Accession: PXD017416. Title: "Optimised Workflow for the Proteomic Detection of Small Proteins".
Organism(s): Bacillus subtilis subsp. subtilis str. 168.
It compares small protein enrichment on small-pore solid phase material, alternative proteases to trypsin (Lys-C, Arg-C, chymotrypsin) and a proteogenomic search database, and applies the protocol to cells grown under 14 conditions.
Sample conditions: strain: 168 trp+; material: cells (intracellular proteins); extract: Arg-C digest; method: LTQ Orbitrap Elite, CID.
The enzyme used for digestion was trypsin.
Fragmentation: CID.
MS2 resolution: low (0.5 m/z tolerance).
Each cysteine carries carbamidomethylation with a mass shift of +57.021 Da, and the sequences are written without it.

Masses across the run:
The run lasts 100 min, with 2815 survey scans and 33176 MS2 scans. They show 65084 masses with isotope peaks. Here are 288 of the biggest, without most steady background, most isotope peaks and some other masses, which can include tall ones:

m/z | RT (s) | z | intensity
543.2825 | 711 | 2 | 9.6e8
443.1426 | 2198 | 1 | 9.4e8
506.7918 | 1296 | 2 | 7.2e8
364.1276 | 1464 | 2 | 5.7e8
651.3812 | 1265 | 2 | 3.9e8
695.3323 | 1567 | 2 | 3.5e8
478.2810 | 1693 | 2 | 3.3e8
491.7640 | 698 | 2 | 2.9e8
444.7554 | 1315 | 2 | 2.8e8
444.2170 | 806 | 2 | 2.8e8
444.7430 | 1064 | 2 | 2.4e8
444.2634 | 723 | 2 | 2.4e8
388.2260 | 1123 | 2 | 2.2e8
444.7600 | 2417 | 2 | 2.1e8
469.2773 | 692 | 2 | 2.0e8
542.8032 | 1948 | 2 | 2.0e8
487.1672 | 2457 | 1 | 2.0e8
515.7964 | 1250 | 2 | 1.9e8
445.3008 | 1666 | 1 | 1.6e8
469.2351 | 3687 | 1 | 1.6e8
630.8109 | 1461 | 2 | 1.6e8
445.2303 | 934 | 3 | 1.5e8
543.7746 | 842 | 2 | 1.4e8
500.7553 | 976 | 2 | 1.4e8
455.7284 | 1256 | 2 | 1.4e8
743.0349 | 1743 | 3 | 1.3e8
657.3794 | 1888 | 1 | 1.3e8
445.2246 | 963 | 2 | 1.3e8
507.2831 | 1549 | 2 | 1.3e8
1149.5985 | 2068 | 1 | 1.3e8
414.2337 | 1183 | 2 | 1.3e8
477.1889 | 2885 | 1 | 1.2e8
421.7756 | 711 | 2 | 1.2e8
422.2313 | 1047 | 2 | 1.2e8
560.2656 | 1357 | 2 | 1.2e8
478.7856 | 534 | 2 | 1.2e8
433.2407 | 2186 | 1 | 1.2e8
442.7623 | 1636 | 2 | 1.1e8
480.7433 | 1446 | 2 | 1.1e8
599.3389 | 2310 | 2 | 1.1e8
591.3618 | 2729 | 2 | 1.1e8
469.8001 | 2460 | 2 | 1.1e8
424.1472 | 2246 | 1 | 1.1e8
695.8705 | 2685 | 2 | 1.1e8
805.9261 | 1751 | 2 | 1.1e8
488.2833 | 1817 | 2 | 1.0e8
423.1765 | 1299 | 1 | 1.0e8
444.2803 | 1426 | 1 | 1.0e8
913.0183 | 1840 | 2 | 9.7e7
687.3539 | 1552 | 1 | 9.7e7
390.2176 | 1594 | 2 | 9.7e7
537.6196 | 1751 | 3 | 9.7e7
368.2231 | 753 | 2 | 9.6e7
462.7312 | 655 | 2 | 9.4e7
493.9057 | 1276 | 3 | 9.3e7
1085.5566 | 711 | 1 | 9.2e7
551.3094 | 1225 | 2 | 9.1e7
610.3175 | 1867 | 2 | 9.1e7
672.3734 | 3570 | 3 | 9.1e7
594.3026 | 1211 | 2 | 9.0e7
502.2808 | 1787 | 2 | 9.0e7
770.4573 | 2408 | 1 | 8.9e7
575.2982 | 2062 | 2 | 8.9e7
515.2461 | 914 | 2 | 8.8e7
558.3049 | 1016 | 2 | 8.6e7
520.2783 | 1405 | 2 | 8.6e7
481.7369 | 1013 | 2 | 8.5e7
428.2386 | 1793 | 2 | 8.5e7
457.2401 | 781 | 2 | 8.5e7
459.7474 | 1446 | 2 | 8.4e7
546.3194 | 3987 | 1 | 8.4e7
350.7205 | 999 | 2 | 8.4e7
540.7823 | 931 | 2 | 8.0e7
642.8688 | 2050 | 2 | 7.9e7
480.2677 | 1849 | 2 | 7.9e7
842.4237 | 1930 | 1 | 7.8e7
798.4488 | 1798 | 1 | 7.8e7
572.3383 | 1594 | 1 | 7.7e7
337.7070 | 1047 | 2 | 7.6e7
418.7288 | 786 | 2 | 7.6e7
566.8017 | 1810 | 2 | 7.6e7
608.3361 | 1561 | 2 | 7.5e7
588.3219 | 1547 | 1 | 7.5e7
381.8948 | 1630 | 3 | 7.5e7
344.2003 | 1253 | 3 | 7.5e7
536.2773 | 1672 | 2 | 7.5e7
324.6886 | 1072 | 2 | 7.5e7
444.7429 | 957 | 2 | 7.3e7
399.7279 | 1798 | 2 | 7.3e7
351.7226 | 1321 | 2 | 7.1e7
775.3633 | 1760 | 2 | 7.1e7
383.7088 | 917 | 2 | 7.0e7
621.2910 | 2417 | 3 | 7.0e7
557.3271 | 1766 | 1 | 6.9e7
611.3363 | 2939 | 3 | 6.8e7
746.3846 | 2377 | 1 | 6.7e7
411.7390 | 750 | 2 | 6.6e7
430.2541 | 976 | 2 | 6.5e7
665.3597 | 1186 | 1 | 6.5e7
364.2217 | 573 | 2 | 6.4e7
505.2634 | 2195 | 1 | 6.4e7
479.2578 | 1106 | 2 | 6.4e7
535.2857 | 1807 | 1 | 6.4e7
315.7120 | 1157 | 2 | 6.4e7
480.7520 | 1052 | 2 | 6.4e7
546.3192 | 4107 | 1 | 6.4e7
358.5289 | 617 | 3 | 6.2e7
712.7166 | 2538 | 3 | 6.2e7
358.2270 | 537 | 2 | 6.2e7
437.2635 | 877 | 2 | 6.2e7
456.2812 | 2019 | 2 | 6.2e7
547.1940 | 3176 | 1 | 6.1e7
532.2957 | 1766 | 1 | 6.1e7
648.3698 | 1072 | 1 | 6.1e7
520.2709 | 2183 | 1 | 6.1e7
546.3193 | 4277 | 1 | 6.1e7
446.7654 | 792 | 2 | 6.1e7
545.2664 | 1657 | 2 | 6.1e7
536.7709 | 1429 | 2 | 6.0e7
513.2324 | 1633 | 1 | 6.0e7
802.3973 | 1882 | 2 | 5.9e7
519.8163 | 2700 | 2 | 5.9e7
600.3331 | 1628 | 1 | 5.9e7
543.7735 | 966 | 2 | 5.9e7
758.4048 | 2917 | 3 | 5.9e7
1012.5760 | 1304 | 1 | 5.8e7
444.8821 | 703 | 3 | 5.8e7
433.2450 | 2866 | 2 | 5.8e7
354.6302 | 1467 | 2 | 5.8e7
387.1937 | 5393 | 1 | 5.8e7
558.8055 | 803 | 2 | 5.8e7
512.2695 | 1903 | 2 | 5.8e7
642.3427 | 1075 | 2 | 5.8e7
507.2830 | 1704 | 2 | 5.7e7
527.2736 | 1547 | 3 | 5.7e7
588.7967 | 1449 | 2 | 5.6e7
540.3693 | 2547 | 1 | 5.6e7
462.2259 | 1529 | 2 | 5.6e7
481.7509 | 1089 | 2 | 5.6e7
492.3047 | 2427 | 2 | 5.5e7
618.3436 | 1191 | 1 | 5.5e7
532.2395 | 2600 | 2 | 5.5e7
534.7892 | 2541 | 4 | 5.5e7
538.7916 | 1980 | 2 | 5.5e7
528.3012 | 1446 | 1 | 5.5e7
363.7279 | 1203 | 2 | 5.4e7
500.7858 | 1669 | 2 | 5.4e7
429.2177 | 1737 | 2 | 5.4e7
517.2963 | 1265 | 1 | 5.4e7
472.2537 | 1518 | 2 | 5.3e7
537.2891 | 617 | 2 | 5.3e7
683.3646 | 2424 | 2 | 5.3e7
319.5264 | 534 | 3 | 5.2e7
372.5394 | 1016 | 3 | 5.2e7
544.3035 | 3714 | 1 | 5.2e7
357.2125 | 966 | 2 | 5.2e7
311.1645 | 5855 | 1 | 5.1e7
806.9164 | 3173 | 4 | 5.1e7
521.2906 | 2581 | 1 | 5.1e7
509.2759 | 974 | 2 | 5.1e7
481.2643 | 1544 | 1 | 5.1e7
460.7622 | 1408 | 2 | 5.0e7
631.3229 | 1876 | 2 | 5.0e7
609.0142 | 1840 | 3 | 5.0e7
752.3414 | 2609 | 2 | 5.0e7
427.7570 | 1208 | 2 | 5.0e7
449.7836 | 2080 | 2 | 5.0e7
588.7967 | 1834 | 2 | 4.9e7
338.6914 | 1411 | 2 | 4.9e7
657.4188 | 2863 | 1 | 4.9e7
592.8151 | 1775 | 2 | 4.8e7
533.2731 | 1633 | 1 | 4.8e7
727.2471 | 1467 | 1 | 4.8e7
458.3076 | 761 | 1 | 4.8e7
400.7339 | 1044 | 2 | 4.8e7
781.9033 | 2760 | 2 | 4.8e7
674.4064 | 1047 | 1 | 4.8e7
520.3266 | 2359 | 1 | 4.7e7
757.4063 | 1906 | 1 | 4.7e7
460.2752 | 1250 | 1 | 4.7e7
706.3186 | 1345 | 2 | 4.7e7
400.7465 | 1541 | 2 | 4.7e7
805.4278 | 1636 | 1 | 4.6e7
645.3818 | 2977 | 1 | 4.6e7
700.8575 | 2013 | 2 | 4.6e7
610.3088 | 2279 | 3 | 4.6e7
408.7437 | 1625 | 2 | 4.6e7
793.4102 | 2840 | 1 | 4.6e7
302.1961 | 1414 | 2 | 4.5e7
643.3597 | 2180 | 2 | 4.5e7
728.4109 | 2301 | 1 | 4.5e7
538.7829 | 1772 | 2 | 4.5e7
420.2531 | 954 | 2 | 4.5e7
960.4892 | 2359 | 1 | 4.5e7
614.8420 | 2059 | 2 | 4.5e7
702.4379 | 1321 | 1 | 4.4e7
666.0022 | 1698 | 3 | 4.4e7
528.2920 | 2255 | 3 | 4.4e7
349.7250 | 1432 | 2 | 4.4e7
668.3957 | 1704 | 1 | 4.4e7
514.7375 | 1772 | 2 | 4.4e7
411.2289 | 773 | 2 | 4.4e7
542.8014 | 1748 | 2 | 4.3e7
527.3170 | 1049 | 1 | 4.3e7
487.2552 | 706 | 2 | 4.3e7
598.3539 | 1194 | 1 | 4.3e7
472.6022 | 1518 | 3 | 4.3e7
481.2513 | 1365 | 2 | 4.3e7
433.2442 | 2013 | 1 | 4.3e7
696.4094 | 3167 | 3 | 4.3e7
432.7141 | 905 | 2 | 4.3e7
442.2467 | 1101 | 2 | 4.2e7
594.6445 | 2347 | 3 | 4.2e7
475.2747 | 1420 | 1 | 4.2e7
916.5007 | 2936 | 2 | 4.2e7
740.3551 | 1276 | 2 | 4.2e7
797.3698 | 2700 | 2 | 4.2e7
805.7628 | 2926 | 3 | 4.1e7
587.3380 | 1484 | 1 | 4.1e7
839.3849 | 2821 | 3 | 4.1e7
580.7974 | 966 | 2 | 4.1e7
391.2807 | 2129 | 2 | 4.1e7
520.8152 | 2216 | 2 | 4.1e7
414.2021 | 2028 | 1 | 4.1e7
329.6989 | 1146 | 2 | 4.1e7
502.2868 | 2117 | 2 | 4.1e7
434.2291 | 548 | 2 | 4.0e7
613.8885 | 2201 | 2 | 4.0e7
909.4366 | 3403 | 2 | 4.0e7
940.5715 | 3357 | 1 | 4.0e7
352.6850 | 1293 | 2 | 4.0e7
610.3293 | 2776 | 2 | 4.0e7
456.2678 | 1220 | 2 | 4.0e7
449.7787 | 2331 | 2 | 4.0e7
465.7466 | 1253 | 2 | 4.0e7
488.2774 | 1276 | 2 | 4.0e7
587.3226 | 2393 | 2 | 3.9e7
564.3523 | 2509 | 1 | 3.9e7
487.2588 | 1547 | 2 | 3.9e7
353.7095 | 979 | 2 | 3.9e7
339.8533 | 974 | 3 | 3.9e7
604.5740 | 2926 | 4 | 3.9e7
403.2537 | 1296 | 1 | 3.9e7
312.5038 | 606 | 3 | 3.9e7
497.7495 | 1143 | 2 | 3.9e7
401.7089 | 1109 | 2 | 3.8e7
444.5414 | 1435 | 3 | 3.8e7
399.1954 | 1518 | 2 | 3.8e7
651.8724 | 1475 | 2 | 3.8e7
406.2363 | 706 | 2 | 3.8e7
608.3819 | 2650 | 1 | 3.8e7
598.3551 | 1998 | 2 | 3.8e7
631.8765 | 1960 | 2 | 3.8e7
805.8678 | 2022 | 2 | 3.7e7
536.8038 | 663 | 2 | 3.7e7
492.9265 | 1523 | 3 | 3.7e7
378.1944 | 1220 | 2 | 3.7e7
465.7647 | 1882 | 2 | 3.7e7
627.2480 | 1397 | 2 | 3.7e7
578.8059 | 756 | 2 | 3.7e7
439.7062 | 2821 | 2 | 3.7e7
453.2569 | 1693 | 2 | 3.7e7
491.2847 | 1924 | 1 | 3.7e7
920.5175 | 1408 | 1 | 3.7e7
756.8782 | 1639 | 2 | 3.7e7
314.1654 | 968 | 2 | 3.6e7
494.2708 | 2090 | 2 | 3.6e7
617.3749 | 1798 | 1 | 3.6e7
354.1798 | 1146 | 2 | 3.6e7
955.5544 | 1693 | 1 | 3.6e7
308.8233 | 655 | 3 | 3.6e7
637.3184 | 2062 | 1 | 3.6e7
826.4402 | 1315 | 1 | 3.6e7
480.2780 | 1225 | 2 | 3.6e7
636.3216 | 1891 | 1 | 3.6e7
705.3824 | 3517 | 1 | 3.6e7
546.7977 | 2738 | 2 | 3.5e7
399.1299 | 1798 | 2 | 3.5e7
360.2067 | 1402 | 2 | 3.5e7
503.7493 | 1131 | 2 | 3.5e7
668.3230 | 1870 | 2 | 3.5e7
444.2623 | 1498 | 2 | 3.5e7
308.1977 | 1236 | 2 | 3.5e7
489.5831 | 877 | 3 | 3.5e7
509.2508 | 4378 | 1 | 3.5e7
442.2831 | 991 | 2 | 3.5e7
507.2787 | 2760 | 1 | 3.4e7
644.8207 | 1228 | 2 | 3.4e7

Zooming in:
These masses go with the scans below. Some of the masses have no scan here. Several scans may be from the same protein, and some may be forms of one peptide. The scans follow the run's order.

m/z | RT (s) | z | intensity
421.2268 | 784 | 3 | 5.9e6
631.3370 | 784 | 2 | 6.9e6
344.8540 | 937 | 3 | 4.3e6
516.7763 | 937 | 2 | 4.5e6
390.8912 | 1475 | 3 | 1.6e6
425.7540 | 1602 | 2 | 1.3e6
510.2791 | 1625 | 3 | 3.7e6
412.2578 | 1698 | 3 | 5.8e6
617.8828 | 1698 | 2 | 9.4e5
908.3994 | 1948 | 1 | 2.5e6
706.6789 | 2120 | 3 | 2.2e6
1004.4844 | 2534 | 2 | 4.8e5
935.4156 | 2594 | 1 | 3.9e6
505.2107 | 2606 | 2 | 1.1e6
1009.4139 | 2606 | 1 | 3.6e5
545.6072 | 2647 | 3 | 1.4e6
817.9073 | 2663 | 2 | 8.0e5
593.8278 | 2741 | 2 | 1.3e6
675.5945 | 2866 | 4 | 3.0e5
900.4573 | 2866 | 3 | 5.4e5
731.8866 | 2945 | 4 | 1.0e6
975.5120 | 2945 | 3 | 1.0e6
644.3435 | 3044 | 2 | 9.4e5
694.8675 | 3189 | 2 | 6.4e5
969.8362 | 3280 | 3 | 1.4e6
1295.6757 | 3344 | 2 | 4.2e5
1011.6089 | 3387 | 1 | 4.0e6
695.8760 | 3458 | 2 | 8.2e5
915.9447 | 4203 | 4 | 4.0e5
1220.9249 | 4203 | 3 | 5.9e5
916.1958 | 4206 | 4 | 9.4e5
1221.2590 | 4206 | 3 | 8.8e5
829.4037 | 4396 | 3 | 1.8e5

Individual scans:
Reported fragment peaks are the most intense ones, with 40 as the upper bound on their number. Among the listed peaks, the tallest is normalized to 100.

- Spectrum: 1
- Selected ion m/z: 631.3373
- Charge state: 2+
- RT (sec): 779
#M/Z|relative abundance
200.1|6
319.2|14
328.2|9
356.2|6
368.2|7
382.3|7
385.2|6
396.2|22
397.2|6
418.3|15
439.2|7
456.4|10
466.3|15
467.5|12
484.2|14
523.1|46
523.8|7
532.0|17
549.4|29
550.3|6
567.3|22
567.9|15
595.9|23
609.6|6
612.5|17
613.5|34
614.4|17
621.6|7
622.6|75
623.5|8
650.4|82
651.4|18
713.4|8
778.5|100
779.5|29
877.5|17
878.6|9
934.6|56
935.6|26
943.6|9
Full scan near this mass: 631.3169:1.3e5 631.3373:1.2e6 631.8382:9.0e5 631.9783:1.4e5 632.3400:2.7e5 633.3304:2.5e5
ID: AGAQGVKTMVSGR
Probability: 99%
Source protein: Small ribosomal subunit protein uS3 (rpsC, P21465)
Peak labels: 319.2 is y3, 418.3 is y4, 549.4 is y5, 650.4 is y6, 778.5 is y7, 877.5 is y8, 439.2 is y8++, 934.6 is y9, 532.0 is y10++, 567.3 is y11++, 595.9 is y12++, 200.1 is b3, 328.2 is b4, 385.2 is b5, 484.2 is b6, 612.5 is b7, 713.4 is b8, 943.6 is b10, 523.1 is y10-H2O++, 368.2 is b5-NH3, 466.3 is b6-H2O, 622.6 is precursor-H2O++, 550.3 is y5 isotope, 651.4 is y6 isotope, 779.5 is y7 isotope, 878.6 is y8 isotope, 935.6 is y9 isotope

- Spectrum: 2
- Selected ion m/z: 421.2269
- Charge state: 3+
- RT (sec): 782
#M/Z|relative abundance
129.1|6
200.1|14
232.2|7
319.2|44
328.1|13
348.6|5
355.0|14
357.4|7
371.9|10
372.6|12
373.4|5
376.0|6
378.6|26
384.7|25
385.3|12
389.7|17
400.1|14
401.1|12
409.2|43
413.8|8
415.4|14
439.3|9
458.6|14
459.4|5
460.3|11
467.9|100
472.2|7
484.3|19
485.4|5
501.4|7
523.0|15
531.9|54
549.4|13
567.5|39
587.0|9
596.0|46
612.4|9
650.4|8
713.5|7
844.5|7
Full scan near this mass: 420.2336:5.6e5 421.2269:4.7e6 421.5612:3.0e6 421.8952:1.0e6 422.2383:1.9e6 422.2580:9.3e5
Same neutral mass as scan 1, at another charge and at about the same time. Shared peaks include scan 1's b8, y3, y5, y6, y8++, y10++, y11++ and y12++.
ID: AGAQGVKTMVSGR
Probability: 99%
Source protein: Small ribosomal subunit protein uS3 (rpsC, P21465)
Peak labels: 232.2 is y2, 319.2 is y3, 549.4 is y5, 650.4 is y6, 389.7 is y7++, 439.3 is y8++, 467.9 is y9++, 531.9 is y10++, 355.0 is y10+++, 567.5 is y11++, 378.6 is y11+++, 596.0 is y12++, 129.1 is b2, 200.1 is b3, 328.1 is b4, 484.3 is b6, 612.4 is b7, 713.5 is b8, 357.4 is b8++, 844.5 is b9, 472.2 is b10++, 587.0 is y12-H2O++, 413.8 is b9-H2O++, 415.4 is precursor-H2O+++, 485.4 is b6 isotope

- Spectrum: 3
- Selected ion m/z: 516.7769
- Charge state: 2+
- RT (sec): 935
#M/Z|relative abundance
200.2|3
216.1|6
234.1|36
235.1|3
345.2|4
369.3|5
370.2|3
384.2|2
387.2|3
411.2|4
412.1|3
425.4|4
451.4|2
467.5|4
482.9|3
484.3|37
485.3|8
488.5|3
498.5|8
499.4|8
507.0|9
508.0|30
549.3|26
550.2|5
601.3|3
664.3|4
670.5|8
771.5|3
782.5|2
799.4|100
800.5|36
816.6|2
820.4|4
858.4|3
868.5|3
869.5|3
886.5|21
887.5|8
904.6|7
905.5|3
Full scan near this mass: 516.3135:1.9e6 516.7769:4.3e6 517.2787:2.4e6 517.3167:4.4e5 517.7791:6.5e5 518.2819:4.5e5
ID: VIRDWESK
Probability: 99%
Source protein: Small ribosomal subunit protein uS3 (rpsC, P21465)
Peak labels: 234.1 is y2, 549.3 is y4, 664.3 is y5, 820.4 is y6, 369.3 is b3, 484.3 is b4, 670.5 is b5, 799.4 is b6, 886.5 is b7, 216.1 is y2-H2O, 345.2 is y3-H2O, 868.5 is b7-H2O, 858.4 is a7, 508.0 is precursor-H2O++, 485.3 is b4 isotope, 550.2 is y4 isotope, 800.5 is b6 isotope, 887.5 is b7 isotope

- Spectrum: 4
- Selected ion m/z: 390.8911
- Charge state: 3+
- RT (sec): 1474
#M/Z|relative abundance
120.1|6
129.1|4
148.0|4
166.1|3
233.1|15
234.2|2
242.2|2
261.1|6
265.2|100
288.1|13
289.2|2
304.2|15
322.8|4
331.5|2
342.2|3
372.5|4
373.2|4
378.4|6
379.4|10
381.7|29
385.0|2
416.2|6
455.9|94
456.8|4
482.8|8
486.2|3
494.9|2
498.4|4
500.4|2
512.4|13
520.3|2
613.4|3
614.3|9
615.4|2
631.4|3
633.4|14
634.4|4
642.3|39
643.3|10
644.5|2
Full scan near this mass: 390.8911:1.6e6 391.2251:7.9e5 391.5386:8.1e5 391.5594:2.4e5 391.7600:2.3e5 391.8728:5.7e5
ID: FLHEDLKIR
Probability: 99%
Source protein: Small ribosomal subunit protein uS3 (rpsC, P21465)
Peak labels: 288.1 is y2, 416.2 is y3, 265.2 is y4++, 322.8 is y5++, 455.9 is y7++, 304.2 is y7+++, 512.4 is y8++, 261.1 is b2, 642.3 is b5, 233.1 is a2, 643.3 is b5 isotope

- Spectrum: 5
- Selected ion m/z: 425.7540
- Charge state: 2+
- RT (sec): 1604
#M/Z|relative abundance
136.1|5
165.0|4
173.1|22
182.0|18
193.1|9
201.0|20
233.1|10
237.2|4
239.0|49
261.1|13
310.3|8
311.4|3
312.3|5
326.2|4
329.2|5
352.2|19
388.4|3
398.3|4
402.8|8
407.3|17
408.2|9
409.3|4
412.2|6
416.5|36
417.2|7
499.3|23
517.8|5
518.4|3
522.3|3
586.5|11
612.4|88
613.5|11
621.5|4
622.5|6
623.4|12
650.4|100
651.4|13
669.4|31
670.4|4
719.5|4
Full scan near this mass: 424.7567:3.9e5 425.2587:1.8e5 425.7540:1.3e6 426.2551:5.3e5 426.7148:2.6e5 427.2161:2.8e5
ID: TVKGIIGY
Probability: 99%
Source protein: (R,R)-butanediol dehydrogenase (bdhA, O34788)
Peak labels: 182.0 is y1, 239.0 is y2, 352.2 is y3, 522.3 is y5, 650.4 is y6, 201.0 is b2, 329.2 is b3, 499.3 is b5, 612.4 is b6, 669.4 is b7, 165.0 is y1-NH3, 312.3 is b3-NH3, 173.1 is a2, 416.5 is precursor-H2O++, 136.1 is Y immonium, 613.5 is b6 isotope, 670.4 is b7 isotope

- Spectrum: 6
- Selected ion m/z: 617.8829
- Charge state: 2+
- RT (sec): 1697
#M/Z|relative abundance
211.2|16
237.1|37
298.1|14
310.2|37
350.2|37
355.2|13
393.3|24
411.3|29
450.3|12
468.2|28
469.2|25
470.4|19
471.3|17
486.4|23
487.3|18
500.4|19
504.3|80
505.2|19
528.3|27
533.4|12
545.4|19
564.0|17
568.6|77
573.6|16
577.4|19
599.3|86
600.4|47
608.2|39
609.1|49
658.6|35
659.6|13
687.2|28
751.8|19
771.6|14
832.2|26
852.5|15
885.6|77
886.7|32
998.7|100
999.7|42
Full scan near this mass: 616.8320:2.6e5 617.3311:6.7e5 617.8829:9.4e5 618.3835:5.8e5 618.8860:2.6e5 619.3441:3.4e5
ID: VHINILEIKR
Probability: 99%
Source protein: Small ribosomal subunit protein uS3 (rpsC, P21465)
Peak labels: 545.4 is y4, 658.6 is y5, 771.6 is y6, 885.6 is y7, 998.7 is y8, 568.6 is y9++, 237.1 is b2, 350.2 is b3, 577.4 is b5, 528.3 is y4-NH3, 609.1 is precursor-H2O++, 659.6 is y5 isotope, 886.7 is y7 isotope, 999.7 is y8 isotope

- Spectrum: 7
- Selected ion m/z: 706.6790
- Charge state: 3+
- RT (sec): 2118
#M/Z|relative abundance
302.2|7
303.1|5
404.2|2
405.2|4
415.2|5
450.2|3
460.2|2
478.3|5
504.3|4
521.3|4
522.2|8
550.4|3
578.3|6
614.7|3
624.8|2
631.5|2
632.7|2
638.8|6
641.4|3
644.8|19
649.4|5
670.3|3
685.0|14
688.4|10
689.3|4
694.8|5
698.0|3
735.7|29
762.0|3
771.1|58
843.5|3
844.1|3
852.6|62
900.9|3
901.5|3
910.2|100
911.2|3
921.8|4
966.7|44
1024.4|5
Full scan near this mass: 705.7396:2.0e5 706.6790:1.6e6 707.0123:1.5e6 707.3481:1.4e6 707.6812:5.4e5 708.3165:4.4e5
ID: ADIDYATSEADTTYGKLGVK
Probability: 90%
Source protein: Small ribosomal subunit protein uS3 (rpsC, P21465)
Peak labels: 641.4 is y12++, 685.0 is y13++, 735.7 is y14++, 771.1 is y15++, 852.6 is y16++, 910.2 is y17++, 644.8 is y18+++, 415.2 is b4, 578.3 is b5, 649.4 is b6, 966.7 is y9 or y18++

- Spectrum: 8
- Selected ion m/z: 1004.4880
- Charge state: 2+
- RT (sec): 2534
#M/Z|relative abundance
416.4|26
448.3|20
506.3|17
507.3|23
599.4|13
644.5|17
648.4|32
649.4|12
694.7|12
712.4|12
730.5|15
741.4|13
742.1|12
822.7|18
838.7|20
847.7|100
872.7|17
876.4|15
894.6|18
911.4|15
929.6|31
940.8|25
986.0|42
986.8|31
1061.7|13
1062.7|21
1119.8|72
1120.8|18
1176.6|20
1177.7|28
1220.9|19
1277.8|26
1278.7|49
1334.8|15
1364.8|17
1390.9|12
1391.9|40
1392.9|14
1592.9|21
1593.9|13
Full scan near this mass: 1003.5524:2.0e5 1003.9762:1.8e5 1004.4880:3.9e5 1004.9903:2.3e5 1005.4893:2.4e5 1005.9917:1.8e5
ID: GAGEPDFNTPQHIIDAAVR
Probability: 99%
Source protein: Aspartate aminotransferase (aspB, P53001)
Peak labels: 416.4 is y4, 644.5 is y6, 894.6 is y8, 1119.8 is y10, 1220.9 is y11, 1334.8 is y12, 847.7 is y15++, 940.8 is y17++, 1364.8 is b13, 1592.9 is b15, 838.7 is y15-H2O++, 1120.8 is y10 isotope, 1593.9 is b15 isotope

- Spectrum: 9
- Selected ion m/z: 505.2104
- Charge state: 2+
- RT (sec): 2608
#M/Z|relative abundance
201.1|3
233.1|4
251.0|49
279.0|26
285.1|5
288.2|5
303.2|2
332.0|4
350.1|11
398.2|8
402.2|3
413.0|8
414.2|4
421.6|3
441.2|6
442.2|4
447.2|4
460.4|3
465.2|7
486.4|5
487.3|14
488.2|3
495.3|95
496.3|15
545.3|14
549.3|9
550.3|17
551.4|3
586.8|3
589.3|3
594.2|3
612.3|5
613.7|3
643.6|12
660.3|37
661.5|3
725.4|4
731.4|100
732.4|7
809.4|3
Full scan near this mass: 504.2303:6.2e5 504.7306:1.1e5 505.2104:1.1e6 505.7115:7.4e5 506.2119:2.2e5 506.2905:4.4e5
ID: DYADFLHE
Probability: 90%
Source protein: Small ribosomal subunit protein uS3 (rpsC, P21465)
Peak labels: 285.1 is y2, 398.2 is y3, 545.3 is y4, 660.3 is y5, 731.4 is y6, 279.0 is b2, 350.1 is b3, 465.2 is b4, 612.3 is b5, 725.4 is b6, 447.2 is b4-H2O, 594.2 is b5-H2O, 251.0 is a2, 661.5 is y5 isotope, 732.4 is y6 isotope

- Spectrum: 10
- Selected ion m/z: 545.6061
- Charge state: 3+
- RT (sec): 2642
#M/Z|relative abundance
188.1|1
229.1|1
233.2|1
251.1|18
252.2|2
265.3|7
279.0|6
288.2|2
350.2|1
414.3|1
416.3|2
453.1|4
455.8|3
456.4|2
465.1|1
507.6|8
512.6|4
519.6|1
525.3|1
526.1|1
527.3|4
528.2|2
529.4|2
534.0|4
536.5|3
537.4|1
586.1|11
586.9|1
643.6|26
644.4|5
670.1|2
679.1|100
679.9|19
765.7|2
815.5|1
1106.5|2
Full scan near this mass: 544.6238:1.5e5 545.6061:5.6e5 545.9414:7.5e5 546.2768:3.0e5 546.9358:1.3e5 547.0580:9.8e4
Compared with scan 4, this peptide measures about 464.14 Da heavier. The peaks in common include scan 4's y3, y4++, y7++ and y8++.
ID: DYADFLHEDLKIR
Probability: 99%
Source protein: Small ribosomal subunit protein uS3 (rpsC, P21465)
Peak labels: 416.3 is y3, 265.3 is y4++, 455.8 is y7++, 512.6 is y8++, 586.1 is y9++, 643.6 is y10++, 679.1 is y11++, 453.1 is y11+++, 507.6 is y12+++, 279.0 is b2, 350.2 is b3, 670.1 is y11-H2O++, 251.1 is a2

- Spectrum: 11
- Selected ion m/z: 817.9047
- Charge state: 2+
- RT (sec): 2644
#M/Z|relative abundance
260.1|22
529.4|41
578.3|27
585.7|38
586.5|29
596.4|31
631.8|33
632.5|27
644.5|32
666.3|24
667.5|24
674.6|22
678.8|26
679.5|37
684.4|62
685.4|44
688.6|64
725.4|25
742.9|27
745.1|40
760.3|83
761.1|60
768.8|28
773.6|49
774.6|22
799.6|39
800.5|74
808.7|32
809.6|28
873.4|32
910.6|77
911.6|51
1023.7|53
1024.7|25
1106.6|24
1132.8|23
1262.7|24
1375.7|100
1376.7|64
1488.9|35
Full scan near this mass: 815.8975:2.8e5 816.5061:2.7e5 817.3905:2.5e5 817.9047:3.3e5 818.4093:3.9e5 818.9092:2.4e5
Relative to scan 9, the neutral mass is about 625.39 Da heavier. Shared peaks include that scan's b6. Shifted by that mass: scan 9's y2 to 910.6 (y7 here), y3 to 1023.7 (y8 here).
ID: DYADFLHEDLKIR
Probability: 99%
Source protein: Small ribosomal subunit protein uS3 (rpsC, P21465)
Peak labels: 529.4 is y4, 644.5 is y5, 773.6 is y6, 910.6 is y7, 1023.7 is y8, 678.8 is y11++, 760.3 is y12++, 725.4 is b6, 1106.6 is b9, 674.6 is b11++, 808.7 is precursor-H2O++, 774.6 is y6 isotope, 911.6 is y7 isotope, 1024.7 is y8 isotope

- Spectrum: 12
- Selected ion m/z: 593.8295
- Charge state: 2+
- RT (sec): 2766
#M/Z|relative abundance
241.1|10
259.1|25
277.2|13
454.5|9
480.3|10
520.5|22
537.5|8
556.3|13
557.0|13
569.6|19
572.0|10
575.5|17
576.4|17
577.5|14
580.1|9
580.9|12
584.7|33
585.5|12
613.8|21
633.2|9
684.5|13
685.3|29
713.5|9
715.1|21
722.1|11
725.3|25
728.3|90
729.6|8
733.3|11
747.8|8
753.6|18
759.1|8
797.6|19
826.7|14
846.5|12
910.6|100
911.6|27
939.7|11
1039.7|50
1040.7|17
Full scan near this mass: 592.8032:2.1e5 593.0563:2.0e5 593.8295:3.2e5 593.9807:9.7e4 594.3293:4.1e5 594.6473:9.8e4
ID: KIVLDDLIEE
Probability: 99%
Source protein: (R,R)-butanediol dehydrogenase (bdhA, O34788)
Peak labels: 277.2 is y2, 733.3 is y6, 846.5 is y7, 454.5 is b4, 569.6 is b5, 684.5 is b6, 797.6 is b7, 910.6 is b8, 1039.7 is b9, 584.7 is precursor-H2O++, 911.6 is b8 isotope, 1040.7 is b9 isotope

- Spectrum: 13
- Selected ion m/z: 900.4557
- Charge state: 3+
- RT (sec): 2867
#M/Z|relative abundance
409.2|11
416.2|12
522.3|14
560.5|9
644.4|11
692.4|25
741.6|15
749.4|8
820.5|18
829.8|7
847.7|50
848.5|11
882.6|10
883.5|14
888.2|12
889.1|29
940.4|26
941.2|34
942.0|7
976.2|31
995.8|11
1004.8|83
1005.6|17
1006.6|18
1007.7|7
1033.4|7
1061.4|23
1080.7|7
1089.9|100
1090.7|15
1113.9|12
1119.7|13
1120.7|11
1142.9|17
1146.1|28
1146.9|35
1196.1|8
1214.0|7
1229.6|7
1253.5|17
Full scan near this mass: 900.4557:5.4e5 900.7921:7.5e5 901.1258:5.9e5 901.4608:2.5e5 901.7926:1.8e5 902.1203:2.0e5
Against scan 8, the neutral mass is about 691.38 Da heavier. Shared peaks include that scan's y4, y6, y10, y15++ and y17++.
ID: GHDVIGLGAGEPDFNTPQHIIDAAVR
Probability: 99%
Source protein: Aspartate aminotransferase (aspB, P53001)
Peak labels: 416.2 is y4, 644.4 is y6, 1119.7 is y10, 560.5 is y10++, 741.6 is y13++, 847.7 is y15++, 940.4 is y17++, 976.2 is y18++, 1004.8 is y19++, 1061.4 is y20++, 1089.9 is y21++, 1146.1 is y22++, 1196.1 is y23++, 1253.5 is y24++, 409.2 is b4, 522.3 is b5, 692.4 is b7, 749.4 is b8, 820.5 is b9, 1006.6 is b11, 1142.9 is b22++, 1214.0 is b24++, 1080.7 is y21-H2O++, 1007.7 is b11 isotope, 1120.7 is y10 isotope

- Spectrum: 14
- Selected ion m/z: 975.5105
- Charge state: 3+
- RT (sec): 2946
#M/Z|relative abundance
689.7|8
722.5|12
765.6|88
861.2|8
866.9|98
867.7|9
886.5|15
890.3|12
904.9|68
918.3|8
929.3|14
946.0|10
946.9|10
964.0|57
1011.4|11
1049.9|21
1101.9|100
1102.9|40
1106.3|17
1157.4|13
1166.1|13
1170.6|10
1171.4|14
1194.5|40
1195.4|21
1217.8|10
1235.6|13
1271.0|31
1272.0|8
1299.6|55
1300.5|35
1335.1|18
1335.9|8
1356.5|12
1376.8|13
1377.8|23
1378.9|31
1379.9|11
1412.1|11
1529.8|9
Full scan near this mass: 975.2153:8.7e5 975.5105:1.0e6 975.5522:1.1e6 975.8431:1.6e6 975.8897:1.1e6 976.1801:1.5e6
ID: QQKAEELGAIIVDPSKTDDVVAEIAER
Probability: 90%
Source protein: (R,R)-butanediol dehydrogenase (bdhA, O34788)
Peak labels: 886.5 is y8, 1217.8 is y11, 1529.8 is y14, 765.6 is y14++, 929.3 is y17++, 1049.9 is y20++, 1106.3 is y21++, 1170.6 is y22++, 1235.6 is y23++, 1271.0 is y24++, 1335.1 is y25++, 890.3 is y25+++, 904.9 is b17++, 1377.8 is b13-H2O, 689.7 is b13-H2O++

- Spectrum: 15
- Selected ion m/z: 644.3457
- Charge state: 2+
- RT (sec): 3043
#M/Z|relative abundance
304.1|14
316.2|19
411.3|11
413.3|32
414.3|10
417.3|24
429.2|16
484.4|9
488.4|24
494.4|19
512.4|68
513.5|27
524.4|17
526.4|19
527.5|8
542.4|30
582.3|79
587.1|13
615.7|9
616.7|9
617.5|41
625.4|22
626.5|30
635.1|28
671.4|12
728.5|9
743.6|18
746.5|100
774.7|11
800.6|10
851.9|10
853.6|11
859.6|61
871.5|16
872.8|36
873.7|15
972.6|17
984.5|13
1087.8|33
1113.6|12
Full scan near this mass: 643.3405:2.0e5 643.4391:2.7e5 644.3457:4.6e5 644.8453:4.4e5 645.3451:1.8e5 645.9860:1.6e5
ID: SLDLLEEAIER
Probability: 99%
Source protein: Aspartate aminotransferase (aspB, P53001)
Peak labels: 304.1 is y2, 417.3 is y3, 488.4 is y4, 617.5 is y5, 746.5 is y6, 859.6 is y7, 972.6 is y8, 1087.8 is y9, 316.2 is b3, 429.2 is b4, 542.4 is b5, 671.4 is b6, 800.6 is b7, 871.5 is b8, 984.5 is b9, 1113.6 is b10, 728.5 is y6-H2O, 411.3 is b4-H2O, 524.4 is b5-H2O, 853.6 is b8-H2O

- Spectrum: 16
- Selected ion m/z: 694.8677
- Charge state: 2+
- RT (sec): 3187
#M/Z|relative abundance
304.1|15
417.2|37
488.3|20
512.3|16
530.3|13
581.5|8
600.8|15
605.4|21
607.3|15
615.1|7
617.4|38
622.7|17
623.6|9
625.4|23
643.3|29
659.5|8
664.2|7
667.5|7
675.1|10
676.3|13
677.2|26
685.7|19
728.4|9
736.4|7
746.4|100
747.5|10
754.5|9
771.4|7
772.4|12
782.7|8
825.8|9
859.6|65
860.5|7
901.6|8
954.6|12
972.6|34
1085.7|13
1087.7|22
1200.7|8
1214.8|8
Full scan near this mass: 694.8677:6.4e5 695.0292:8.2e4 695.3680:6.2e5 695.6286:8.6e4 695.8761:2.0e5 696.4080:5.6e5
Against scan 15, this peptide measures about 101.04 Da heavier. Recurring here: that scan's y2, y4, y5, y6, y7, y8 and y9. Shifted by that mass: that scan's b4 to 530.3 (b5 here), b5 to 643.3 (b6 here), b6 to 772.4 (b7 here), b7 to 901.6 (b8 here), b9 to 1085.7 (b10 here).
ID: TSLDLLEEAIER
Probability: 99%
Source protein: Aspartate aminotransferase (aspB, P53001)
Peak labels: 304.1 is y2, 488.3 is y4, 617.4 is y5, 746.4 is y6, 859.6 is y7, 972.6 is y8, 1087.7 is y9, 1200.7 is y10, 530.3 is b5, 643.3 is b6, 772.4 is b7, 901.6 is b8, 1085.7 is b10, 1214.8 is b11, 728.4 is y6-H2O, 512.3 is b5-H2O, 625.4 is b6-H2O, 754.5 is b7-H2O, 417.2 is y3 or b4, 954.6 is b9-H2O or y8-H2O, 747.5 is y6 isotope, 860.5 is y7 isotope

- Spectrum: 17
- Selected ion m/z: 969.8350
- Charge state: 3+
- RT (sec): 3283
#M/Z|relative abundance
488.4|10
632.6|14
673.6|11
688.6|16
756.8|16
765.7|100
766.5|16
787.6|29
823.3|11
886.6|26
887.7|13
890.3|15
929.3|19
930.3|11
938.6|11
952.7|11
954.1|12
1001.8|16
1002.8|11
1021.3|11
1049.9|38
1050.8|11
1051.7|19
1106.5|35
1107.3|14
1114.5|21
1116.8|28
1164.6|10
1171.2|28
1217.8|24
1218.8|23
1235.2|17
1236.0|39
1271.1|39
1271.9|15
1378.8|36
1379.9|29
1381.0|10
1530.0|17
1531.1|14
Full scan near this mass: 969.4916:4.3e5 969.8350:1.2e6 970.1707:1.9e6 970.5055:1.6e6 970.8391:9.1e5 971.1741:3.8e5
Compared with scan 14, the neutral mass is about 17.03 Da lighter. The peaks in common include that scan's y14, y14++, y17++, y20++, y21++, y23++, y24++ and y25+++.
ID: [Gln->pyro-Glu]-QQKAEELGAIIVDPSKTDDVVAEIAER
Probability: 99%
Source protein: (R,R)-butanediol dehydrogenase (bdhA, O34788)
Peak labels: 488.4 is y4, 688.6 is y6, 787.6 is y7, 886.6 is y8, 1001.8 is y9, 1116.8 is y10, 1217.8 is y11, 673.6 is y12++, 1530.0 is y14, 765.7 is y14++, 823.3 is y15++, 929.3 is y17++, 1021.3 is y19++, 1049.9 is y20++, 1106.5 is y21++, 1235.2 is y23++, 1271.1 is y24++, 890.3 is y25+++, 938.6 is b9, 1051.7 is b10, 632.6 is b12++, 1378.8 is b13, 954.1 is b18++, 887.7 is y8 isotope, 1002.8 is y9 isotope, 1379.9 is b13 isotope, 1531.1 is y14 isotope

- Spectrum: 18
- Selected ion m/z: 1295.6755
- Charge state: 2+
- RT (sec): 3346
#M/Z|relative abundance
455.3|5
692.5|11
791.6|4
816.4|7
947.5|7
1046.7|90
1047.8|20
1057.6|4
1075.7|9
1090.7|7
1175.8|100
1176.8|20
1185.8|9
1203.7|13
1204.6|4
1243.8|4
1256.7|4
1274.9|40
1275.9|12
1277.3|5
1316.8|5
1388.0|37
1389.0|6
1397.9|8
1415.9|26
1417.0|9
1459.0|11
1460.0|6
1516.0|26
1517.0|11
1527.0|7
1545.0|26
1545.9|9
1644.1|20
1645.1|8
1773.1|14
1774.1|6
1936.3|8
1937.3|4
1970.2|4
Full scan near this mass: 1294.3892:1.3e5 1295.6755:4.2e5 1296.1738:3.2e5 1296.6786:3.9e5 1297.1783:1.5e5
ID: LPDELSYEQGALVEPSAVALYAVR
Probability: 99%
Source protein: (R,R)-butanediol dehydrogenase (bdhA, O34788)
Peak labels: 692.5 is y6, 791.6 is y7, 1046.7 is y10, 1175.8 is y11, 1274.9 is y12, 1388.0 is y13, 1459.0 is y14, 1516.0 is y15, 1644.1 is y16, 1773.1 is y17, 1936.3 is y18, 455.3 is b4, 947.5 is b8, 1075.7 is b9, 1203.7 is b11, 1316.8 is b12, 1415.9 is b13, 1545.0 is b14, 1970.2 is b19, 1057.6 is b9-H2O, 1185.8 is b11-H2O, 1397.9 is b13-H2O, 1527.0 is b14-H2O, 1047.8 is y10 isotope, 1176.8 is y11 isotope, 1204.6 is b11 isotope, 1275.9 is y12 isotope, 1389.0 is y13 isotope, 1417.0 is b13 isotope, 1460.0 is y14 isotope, 1517.0 is y15 isotope, 1545.9 is b14 isotope, 1645.1 is y16 isotope, 1774.1 is y17 isotope, 1937.3 is y18 isotope

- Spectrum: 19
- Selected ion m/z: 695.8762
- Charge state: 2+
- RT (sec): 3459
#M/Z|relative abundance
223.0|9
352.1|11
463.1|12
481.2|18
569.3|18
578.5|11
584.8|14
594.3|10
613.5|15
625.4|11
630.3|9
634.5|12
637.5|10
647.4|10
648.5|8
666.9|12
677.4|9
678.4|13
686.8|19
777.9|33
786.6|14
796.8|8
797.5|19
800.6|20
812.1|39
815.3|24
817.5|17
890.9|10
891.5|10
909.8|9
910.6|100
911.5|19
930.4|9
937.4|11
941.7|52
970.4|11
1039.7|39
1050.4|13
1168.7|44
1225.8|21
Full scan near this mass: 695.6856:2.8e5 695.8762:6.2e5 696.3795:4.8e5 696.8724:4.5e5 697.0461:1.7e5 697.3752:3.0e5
Relative to scan 12, this peptide measures about 204.09 Da heavier. The peaks in common include that scan's b5, b7, b8 and b9. Shifted by that mass: scan 12's y2 to 481.2 (y4 here), y6 to 937.4 (y8 here), y7 to 1050.4 (y9 here).
ID: KIVLDDLIEEGF
Probability: 99%
Source protein: (R,R)-butanediol dehydrogenase (bdhA, O34788)
Peak labels: 223.0 is y2, 352.1 is y3, 481.2 is y4, 594.3 is y5, 937.4 is y8, 1050.4 is y9, 569.3 is b5, 797.5 is b7, 910.6 is b8, 1039.7 is b9, 1168.7 is b10, 1225.8 is b11, 613.5 is b11++, 686.8 is precursor-H2O++, 911.5 is b8 isotope

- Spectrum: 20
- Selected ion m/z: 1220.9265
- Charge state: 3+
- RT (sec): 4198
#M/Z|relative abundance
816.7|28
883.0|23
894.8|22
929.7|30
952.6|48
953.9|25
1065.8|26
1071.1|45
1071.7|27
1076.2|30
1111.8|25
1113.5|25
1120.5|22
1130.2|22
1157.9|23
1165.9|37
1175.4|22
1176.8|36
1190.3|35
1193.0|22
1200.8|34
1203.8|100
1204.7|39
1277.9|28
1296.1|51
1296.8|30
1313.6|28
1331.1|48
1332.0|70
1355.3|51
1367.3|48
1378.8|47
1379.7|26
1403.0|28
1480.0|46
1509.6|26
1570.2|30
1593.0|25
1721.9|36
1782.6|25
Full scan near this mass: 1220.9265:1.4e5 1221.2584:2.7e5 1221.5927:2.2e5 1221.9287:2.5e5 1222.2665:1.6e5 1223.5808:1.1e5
ID: VGSAEETAALAAFLASEEASYITGQQISADGGSMKSI
Probability: 90%
Source protein: NADPH-dependent reductase BacG (bacG, P39644)
Peak labels: 952.6 is y10, 1065.8 is y11, 1378.8 is y14, 1480.0 is y15, 1593.0 is y16, 1130.2 is y22++, 1165.9 is y23++, 1331.1 is y26++, 816.7 is b9, 929.7 is b10, 1071.7 is b12, 1332.0 is b14, 1403.0 is b15, 1355.3 is b27++, 1721.9 is b35++, 1200.8 is b13-H2O, 1379.7 is y14 isotope

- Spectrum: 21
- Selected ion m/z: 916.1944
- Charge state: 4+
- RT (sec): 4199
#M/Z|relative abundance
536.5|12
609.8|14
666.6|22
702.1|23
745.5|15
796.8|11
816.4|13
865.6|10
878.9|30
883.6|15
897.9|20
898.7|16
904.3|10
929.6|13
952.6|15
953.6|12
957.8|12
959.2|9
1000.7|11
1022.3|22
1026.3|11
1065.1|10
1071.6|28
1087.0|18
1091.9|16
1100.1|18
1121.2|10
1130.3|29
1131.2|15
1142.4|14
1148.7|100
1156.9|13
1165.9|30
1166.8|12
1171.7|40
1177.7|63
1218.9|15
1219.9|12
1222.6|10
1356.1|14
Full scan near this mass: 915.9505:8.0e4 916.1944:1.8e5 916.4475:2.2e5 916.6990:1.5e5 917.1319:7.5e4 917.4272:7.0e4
ID: VGSAEETAALAAFLASEEASYITGQQISADGGSMKSI via the M+1 peak
Probability: 55%
Other contenders: VGSAEETAALAAFLASEEASYITGQ[Deamidated]QISADGGSMKSI (15%); VGSAEETAALAAFLASEEASYITGQQ[Deamidated]ISADGGSMKSI (10%); another sequence or form (20%)
Source protein: NADPH-dependent reductase BacG (bacG, P39644), if the peptide is right
Peak labels (top candidate): 865.6 is y9, 952.6 is y10, 878.9 is y17++, 957.8 is y19++, 1022.3 is y20++, 1087.0 is y21++, 1130.3 is y22++, 1165.9 is y23++, 1222.6 is y24++, 745.5 is b8, 816.4 is b9, 929.6 is b10, 1000.7 is b11, 1071.6 is b12, 1218.9 is b13, 1091.9 is b22++, 1142.4 is b23++, 1121.2 is y22-H2O++, 1026.3 is b21-H2O++, 1219.9 is b13 isotope

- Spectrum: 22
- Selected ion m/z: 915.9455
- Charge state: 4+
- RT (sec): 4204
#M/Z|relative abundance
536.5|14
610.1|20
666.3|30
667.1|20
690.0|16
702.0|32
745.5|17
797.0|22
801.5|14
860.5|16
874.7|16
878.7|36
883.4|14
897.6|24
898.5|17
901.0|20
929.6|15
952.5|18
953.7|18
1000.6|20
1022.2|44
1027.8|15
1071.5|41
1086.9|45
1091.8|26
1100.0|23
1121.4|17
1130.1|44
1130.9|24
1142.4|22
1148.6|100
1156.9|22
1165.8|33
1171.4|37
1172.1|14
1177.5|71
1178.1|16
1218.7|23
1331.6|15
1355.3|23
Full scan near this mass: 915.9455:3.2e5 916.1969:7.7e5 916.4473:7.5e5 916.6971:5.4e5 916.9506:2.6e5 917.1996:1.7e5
Same neutral mass as scan 20, in a different charge state and at about the same time. Shared peaks include scan 20's b10, b12, b27++, y10, y22++ and y23++.
ID: VGSAEETAALAAFLASEEASYITGQQISADGGSMKSI
Probability: 90%
Source protein: NADPH-dependent reductase BacG (bacG, P39644)
Peak labels: 952.5 is y10, 690.0 is y14++, 797.0 is y16++, 878.7 is y17++, 1022.2 is y20++, 1086.9 is y21++, 1130.1 is y22++, 1165.8 is y23++, 745.5 is b8, 929.6 is b10, 1000.6 is b11, 1071.5 is b12, 536.5 is b12++, 1218.7 is b13, 702.0 is b15++, 874.7 is b18++, 953.7 is b20++, 1091.8 is b22++, 1142.4 is b23++, 1355.3 is b27++, 901.0 is b19-H2O++, 1331.6 is y26++ or b14

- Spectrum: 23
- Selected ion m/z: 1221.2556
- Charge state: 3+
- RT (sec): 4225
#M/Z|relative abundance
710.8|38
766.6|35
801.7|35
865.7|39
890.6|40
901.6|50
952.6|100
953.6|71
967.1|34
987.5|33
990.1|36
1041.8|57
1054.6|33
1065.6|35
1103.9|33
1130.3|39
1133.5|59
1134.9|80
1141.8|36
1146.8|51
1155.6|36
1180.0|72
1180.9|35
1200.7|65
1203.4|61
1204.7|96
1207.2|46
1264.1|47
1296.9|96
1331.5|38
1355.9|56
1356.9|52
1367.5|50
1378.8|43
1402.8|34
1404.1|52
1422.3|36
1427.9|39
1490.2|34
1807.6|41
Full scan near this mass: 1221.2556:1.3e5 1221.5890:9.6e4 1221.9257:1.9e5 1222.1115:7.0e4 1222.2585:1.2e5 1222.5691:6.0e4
ID: VGSAEETAALAAFLASEEASYITGQQISADGGSMKSI via the M+1 peak
Probability: 55%
Other contenders: another sequence or form (45%)
Source protein: NADPH-dependent reductase BacG (bacG, P39644), if the peptide is right
Peak labels: 865.7 is y9, 952.6 is y10, 1065.6 is y11, 1378.8 is y14, 1130.3 is y22++, 1331.5 is y26++, 1402.8 is b15

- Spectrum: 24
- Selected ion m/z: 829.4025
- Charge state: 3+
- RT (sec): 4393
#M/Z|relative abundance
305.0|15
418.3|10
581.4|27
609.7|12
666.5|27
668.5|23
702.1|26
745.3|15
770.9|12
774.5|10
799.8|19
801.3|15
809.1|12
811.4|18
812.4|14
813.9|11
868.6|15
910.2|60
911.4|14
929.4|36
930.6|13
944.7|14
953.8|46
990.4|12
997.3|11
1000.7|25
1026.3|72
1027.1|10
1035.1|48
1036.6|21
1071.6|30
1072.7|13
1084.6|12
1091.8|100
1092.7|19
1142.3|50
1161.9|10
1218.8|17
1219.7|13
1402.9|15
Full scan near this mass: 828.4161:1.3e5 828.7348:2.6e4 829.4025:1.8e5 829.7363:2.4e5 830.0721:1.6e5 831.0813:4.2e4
Relative to scan 22, the neutral mass is about 1174.57 Da lighter. Recurring here: scan 22's b10, b11, b12, b13, b15++, b20++, b22++ and b23++.
ID: VGSAEETAALAAFLASEEASYITGQ
Probability: 99%
Source protein: NADPH-dependent reductase BacG (bacG, P39644)
Peak labels: 418.3 is y4, 581.4 is y5, 668.5 is y6, 868.6 is y8, 1084.6 is y10, 929.4 is b10, 1000.7 is b11, 1071.6 is b12, 1218.8 is b13, 609.7 is b13++, 666.5 is b14++, 1402.9 is b15, 702.1 is b15++, 910.2 is b19++, 953.8 is b20++, 1035.1 is b21++, 1091.8 is b22++, 1142.3 is b23++, 944.7 is b20-H2O++, 1026.3 is b21-H2O++, 1161.9 is b24-H2O++, 745.3 is b8 or b16++, 930.6 is b10 isotope, 1072.7 is b12 isotope, 1219.7 is b13 isotope

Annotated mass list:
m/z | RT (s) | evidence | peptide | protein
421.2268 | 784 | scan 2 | AGAQGVKTMVSGR | rpsC
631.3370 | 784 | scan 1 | AGAQGVKTMVSGR | rpsC
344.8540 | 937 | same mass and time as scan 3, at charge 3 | VIRDWESK | rpsC
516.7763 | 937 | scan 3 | VIRDWESK | rpsC
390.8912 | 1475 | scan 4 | FLHEDLKIR | rpsC
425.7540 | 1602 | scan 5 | TVKGIIGY | bdhA
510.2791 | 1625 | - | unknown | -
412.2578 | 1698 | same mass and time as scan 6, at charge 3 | VHINILEIKR | rpsC
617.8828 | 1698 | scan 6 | VHINILEIKR | rpsC
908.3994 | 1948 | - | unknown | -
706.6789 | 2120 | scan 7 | ADIDYATSEADTTYGKLGVK | rpsC
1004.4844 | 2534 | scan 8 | GAGEPDFNTPQHIIDAAVR | aspB
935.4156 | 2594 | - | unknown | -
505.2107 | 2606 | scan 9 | DYADFLHE | rpsC
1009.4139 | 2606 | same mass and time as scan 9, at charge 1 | DYADFLHE | rpsC
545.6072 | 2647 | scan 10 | DYADFLHEDLKIR | rpsC
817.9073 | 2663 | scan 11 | DYADFLHEDLKIR | rpsC
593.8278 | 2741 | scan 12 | KIVLDDLIEE | bdhA
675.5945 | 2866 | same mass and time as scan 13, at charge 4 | GHDVIGLGAGEPDFNTPQHIIDAAVR | aspB
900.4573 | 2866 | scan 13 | GHDVIGLGAGEPDFNTPQHIIDAAVR | aspB
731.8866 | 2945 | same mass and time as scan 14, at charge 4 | QQKAEELGAIIVDPSKTDDVVAEIAER | bdhA
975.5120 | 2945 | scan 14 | QQKAEELGAIIVDPSKTDDVVAEIAER | bdhA
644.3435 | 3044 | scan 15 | SLDLLEEAIER | aspB
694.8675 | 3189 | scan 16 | TSLDLLEEAIER | aspB
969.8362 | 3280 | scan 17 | [Gln->pyro-Glu]-QQKAEELGAIIVDPSKTDDVVAEIAER | bdhA
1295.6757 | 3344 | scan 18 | LPDELSYEQGALVEPSAVALYAVR | bdhA
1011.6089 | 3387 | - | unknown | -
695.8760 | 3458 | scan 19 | KIVLDDLIEEGF | bdhA
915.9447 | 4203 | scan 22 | VGSAEETAALAAFLASEEASYITGQQISADGGSMKSI | bacG
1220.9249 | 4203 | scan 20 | VGSAEETAALAAFLASEEASYITGQQISADGGSMKSI | bacG
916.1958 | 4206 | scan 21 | VGSAEETAALAAFLASEEASYITGQQISADGGSMKSI via the M+1 peak (uncertain) | bacG, if the peptide is right
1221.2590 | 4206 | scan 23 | VGSAEETAALAAFLASEEASYITGQQISADGGSMKSI via the M+1 peak (uncertain) | bacG, if the peptide is right
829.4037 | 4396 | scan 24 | VGSAEETAALAAFLASEEASYITGQ | bacG

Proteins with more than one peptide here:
- Scans 1, 2, 3, 4, 6, 7, 9, 10 and 11: 7 peptides of Small ribosomal subunit protein uS3 (rpsC, P21465). These scans cover residues 14-21, 27-39, 98-107, 143-155 and 179-198 of its 218 residues.
- Scans 5, 12, 14, 17, 18 and 19: 5 peptides of (R,R)-butanediol dehydrogenase (bdhA, O34788). These scans cover residues 139-162, 206-232, 286-293 and 318-329 of its 346 residues.
- Scans 8, 13, 15 and 16: 4 peptides of Aspartate aminotransferase (aspB, P53001). These scans cover residues 29-54 and 373-384 of its 393 residues.
- Scans 20, 22 and 24: 2 peptides of NADPH-dependent reductase BacG (bacG, P39644). These scans cover residues 223-259 of its 259 residues. Scans 21 and 23 may belong here too.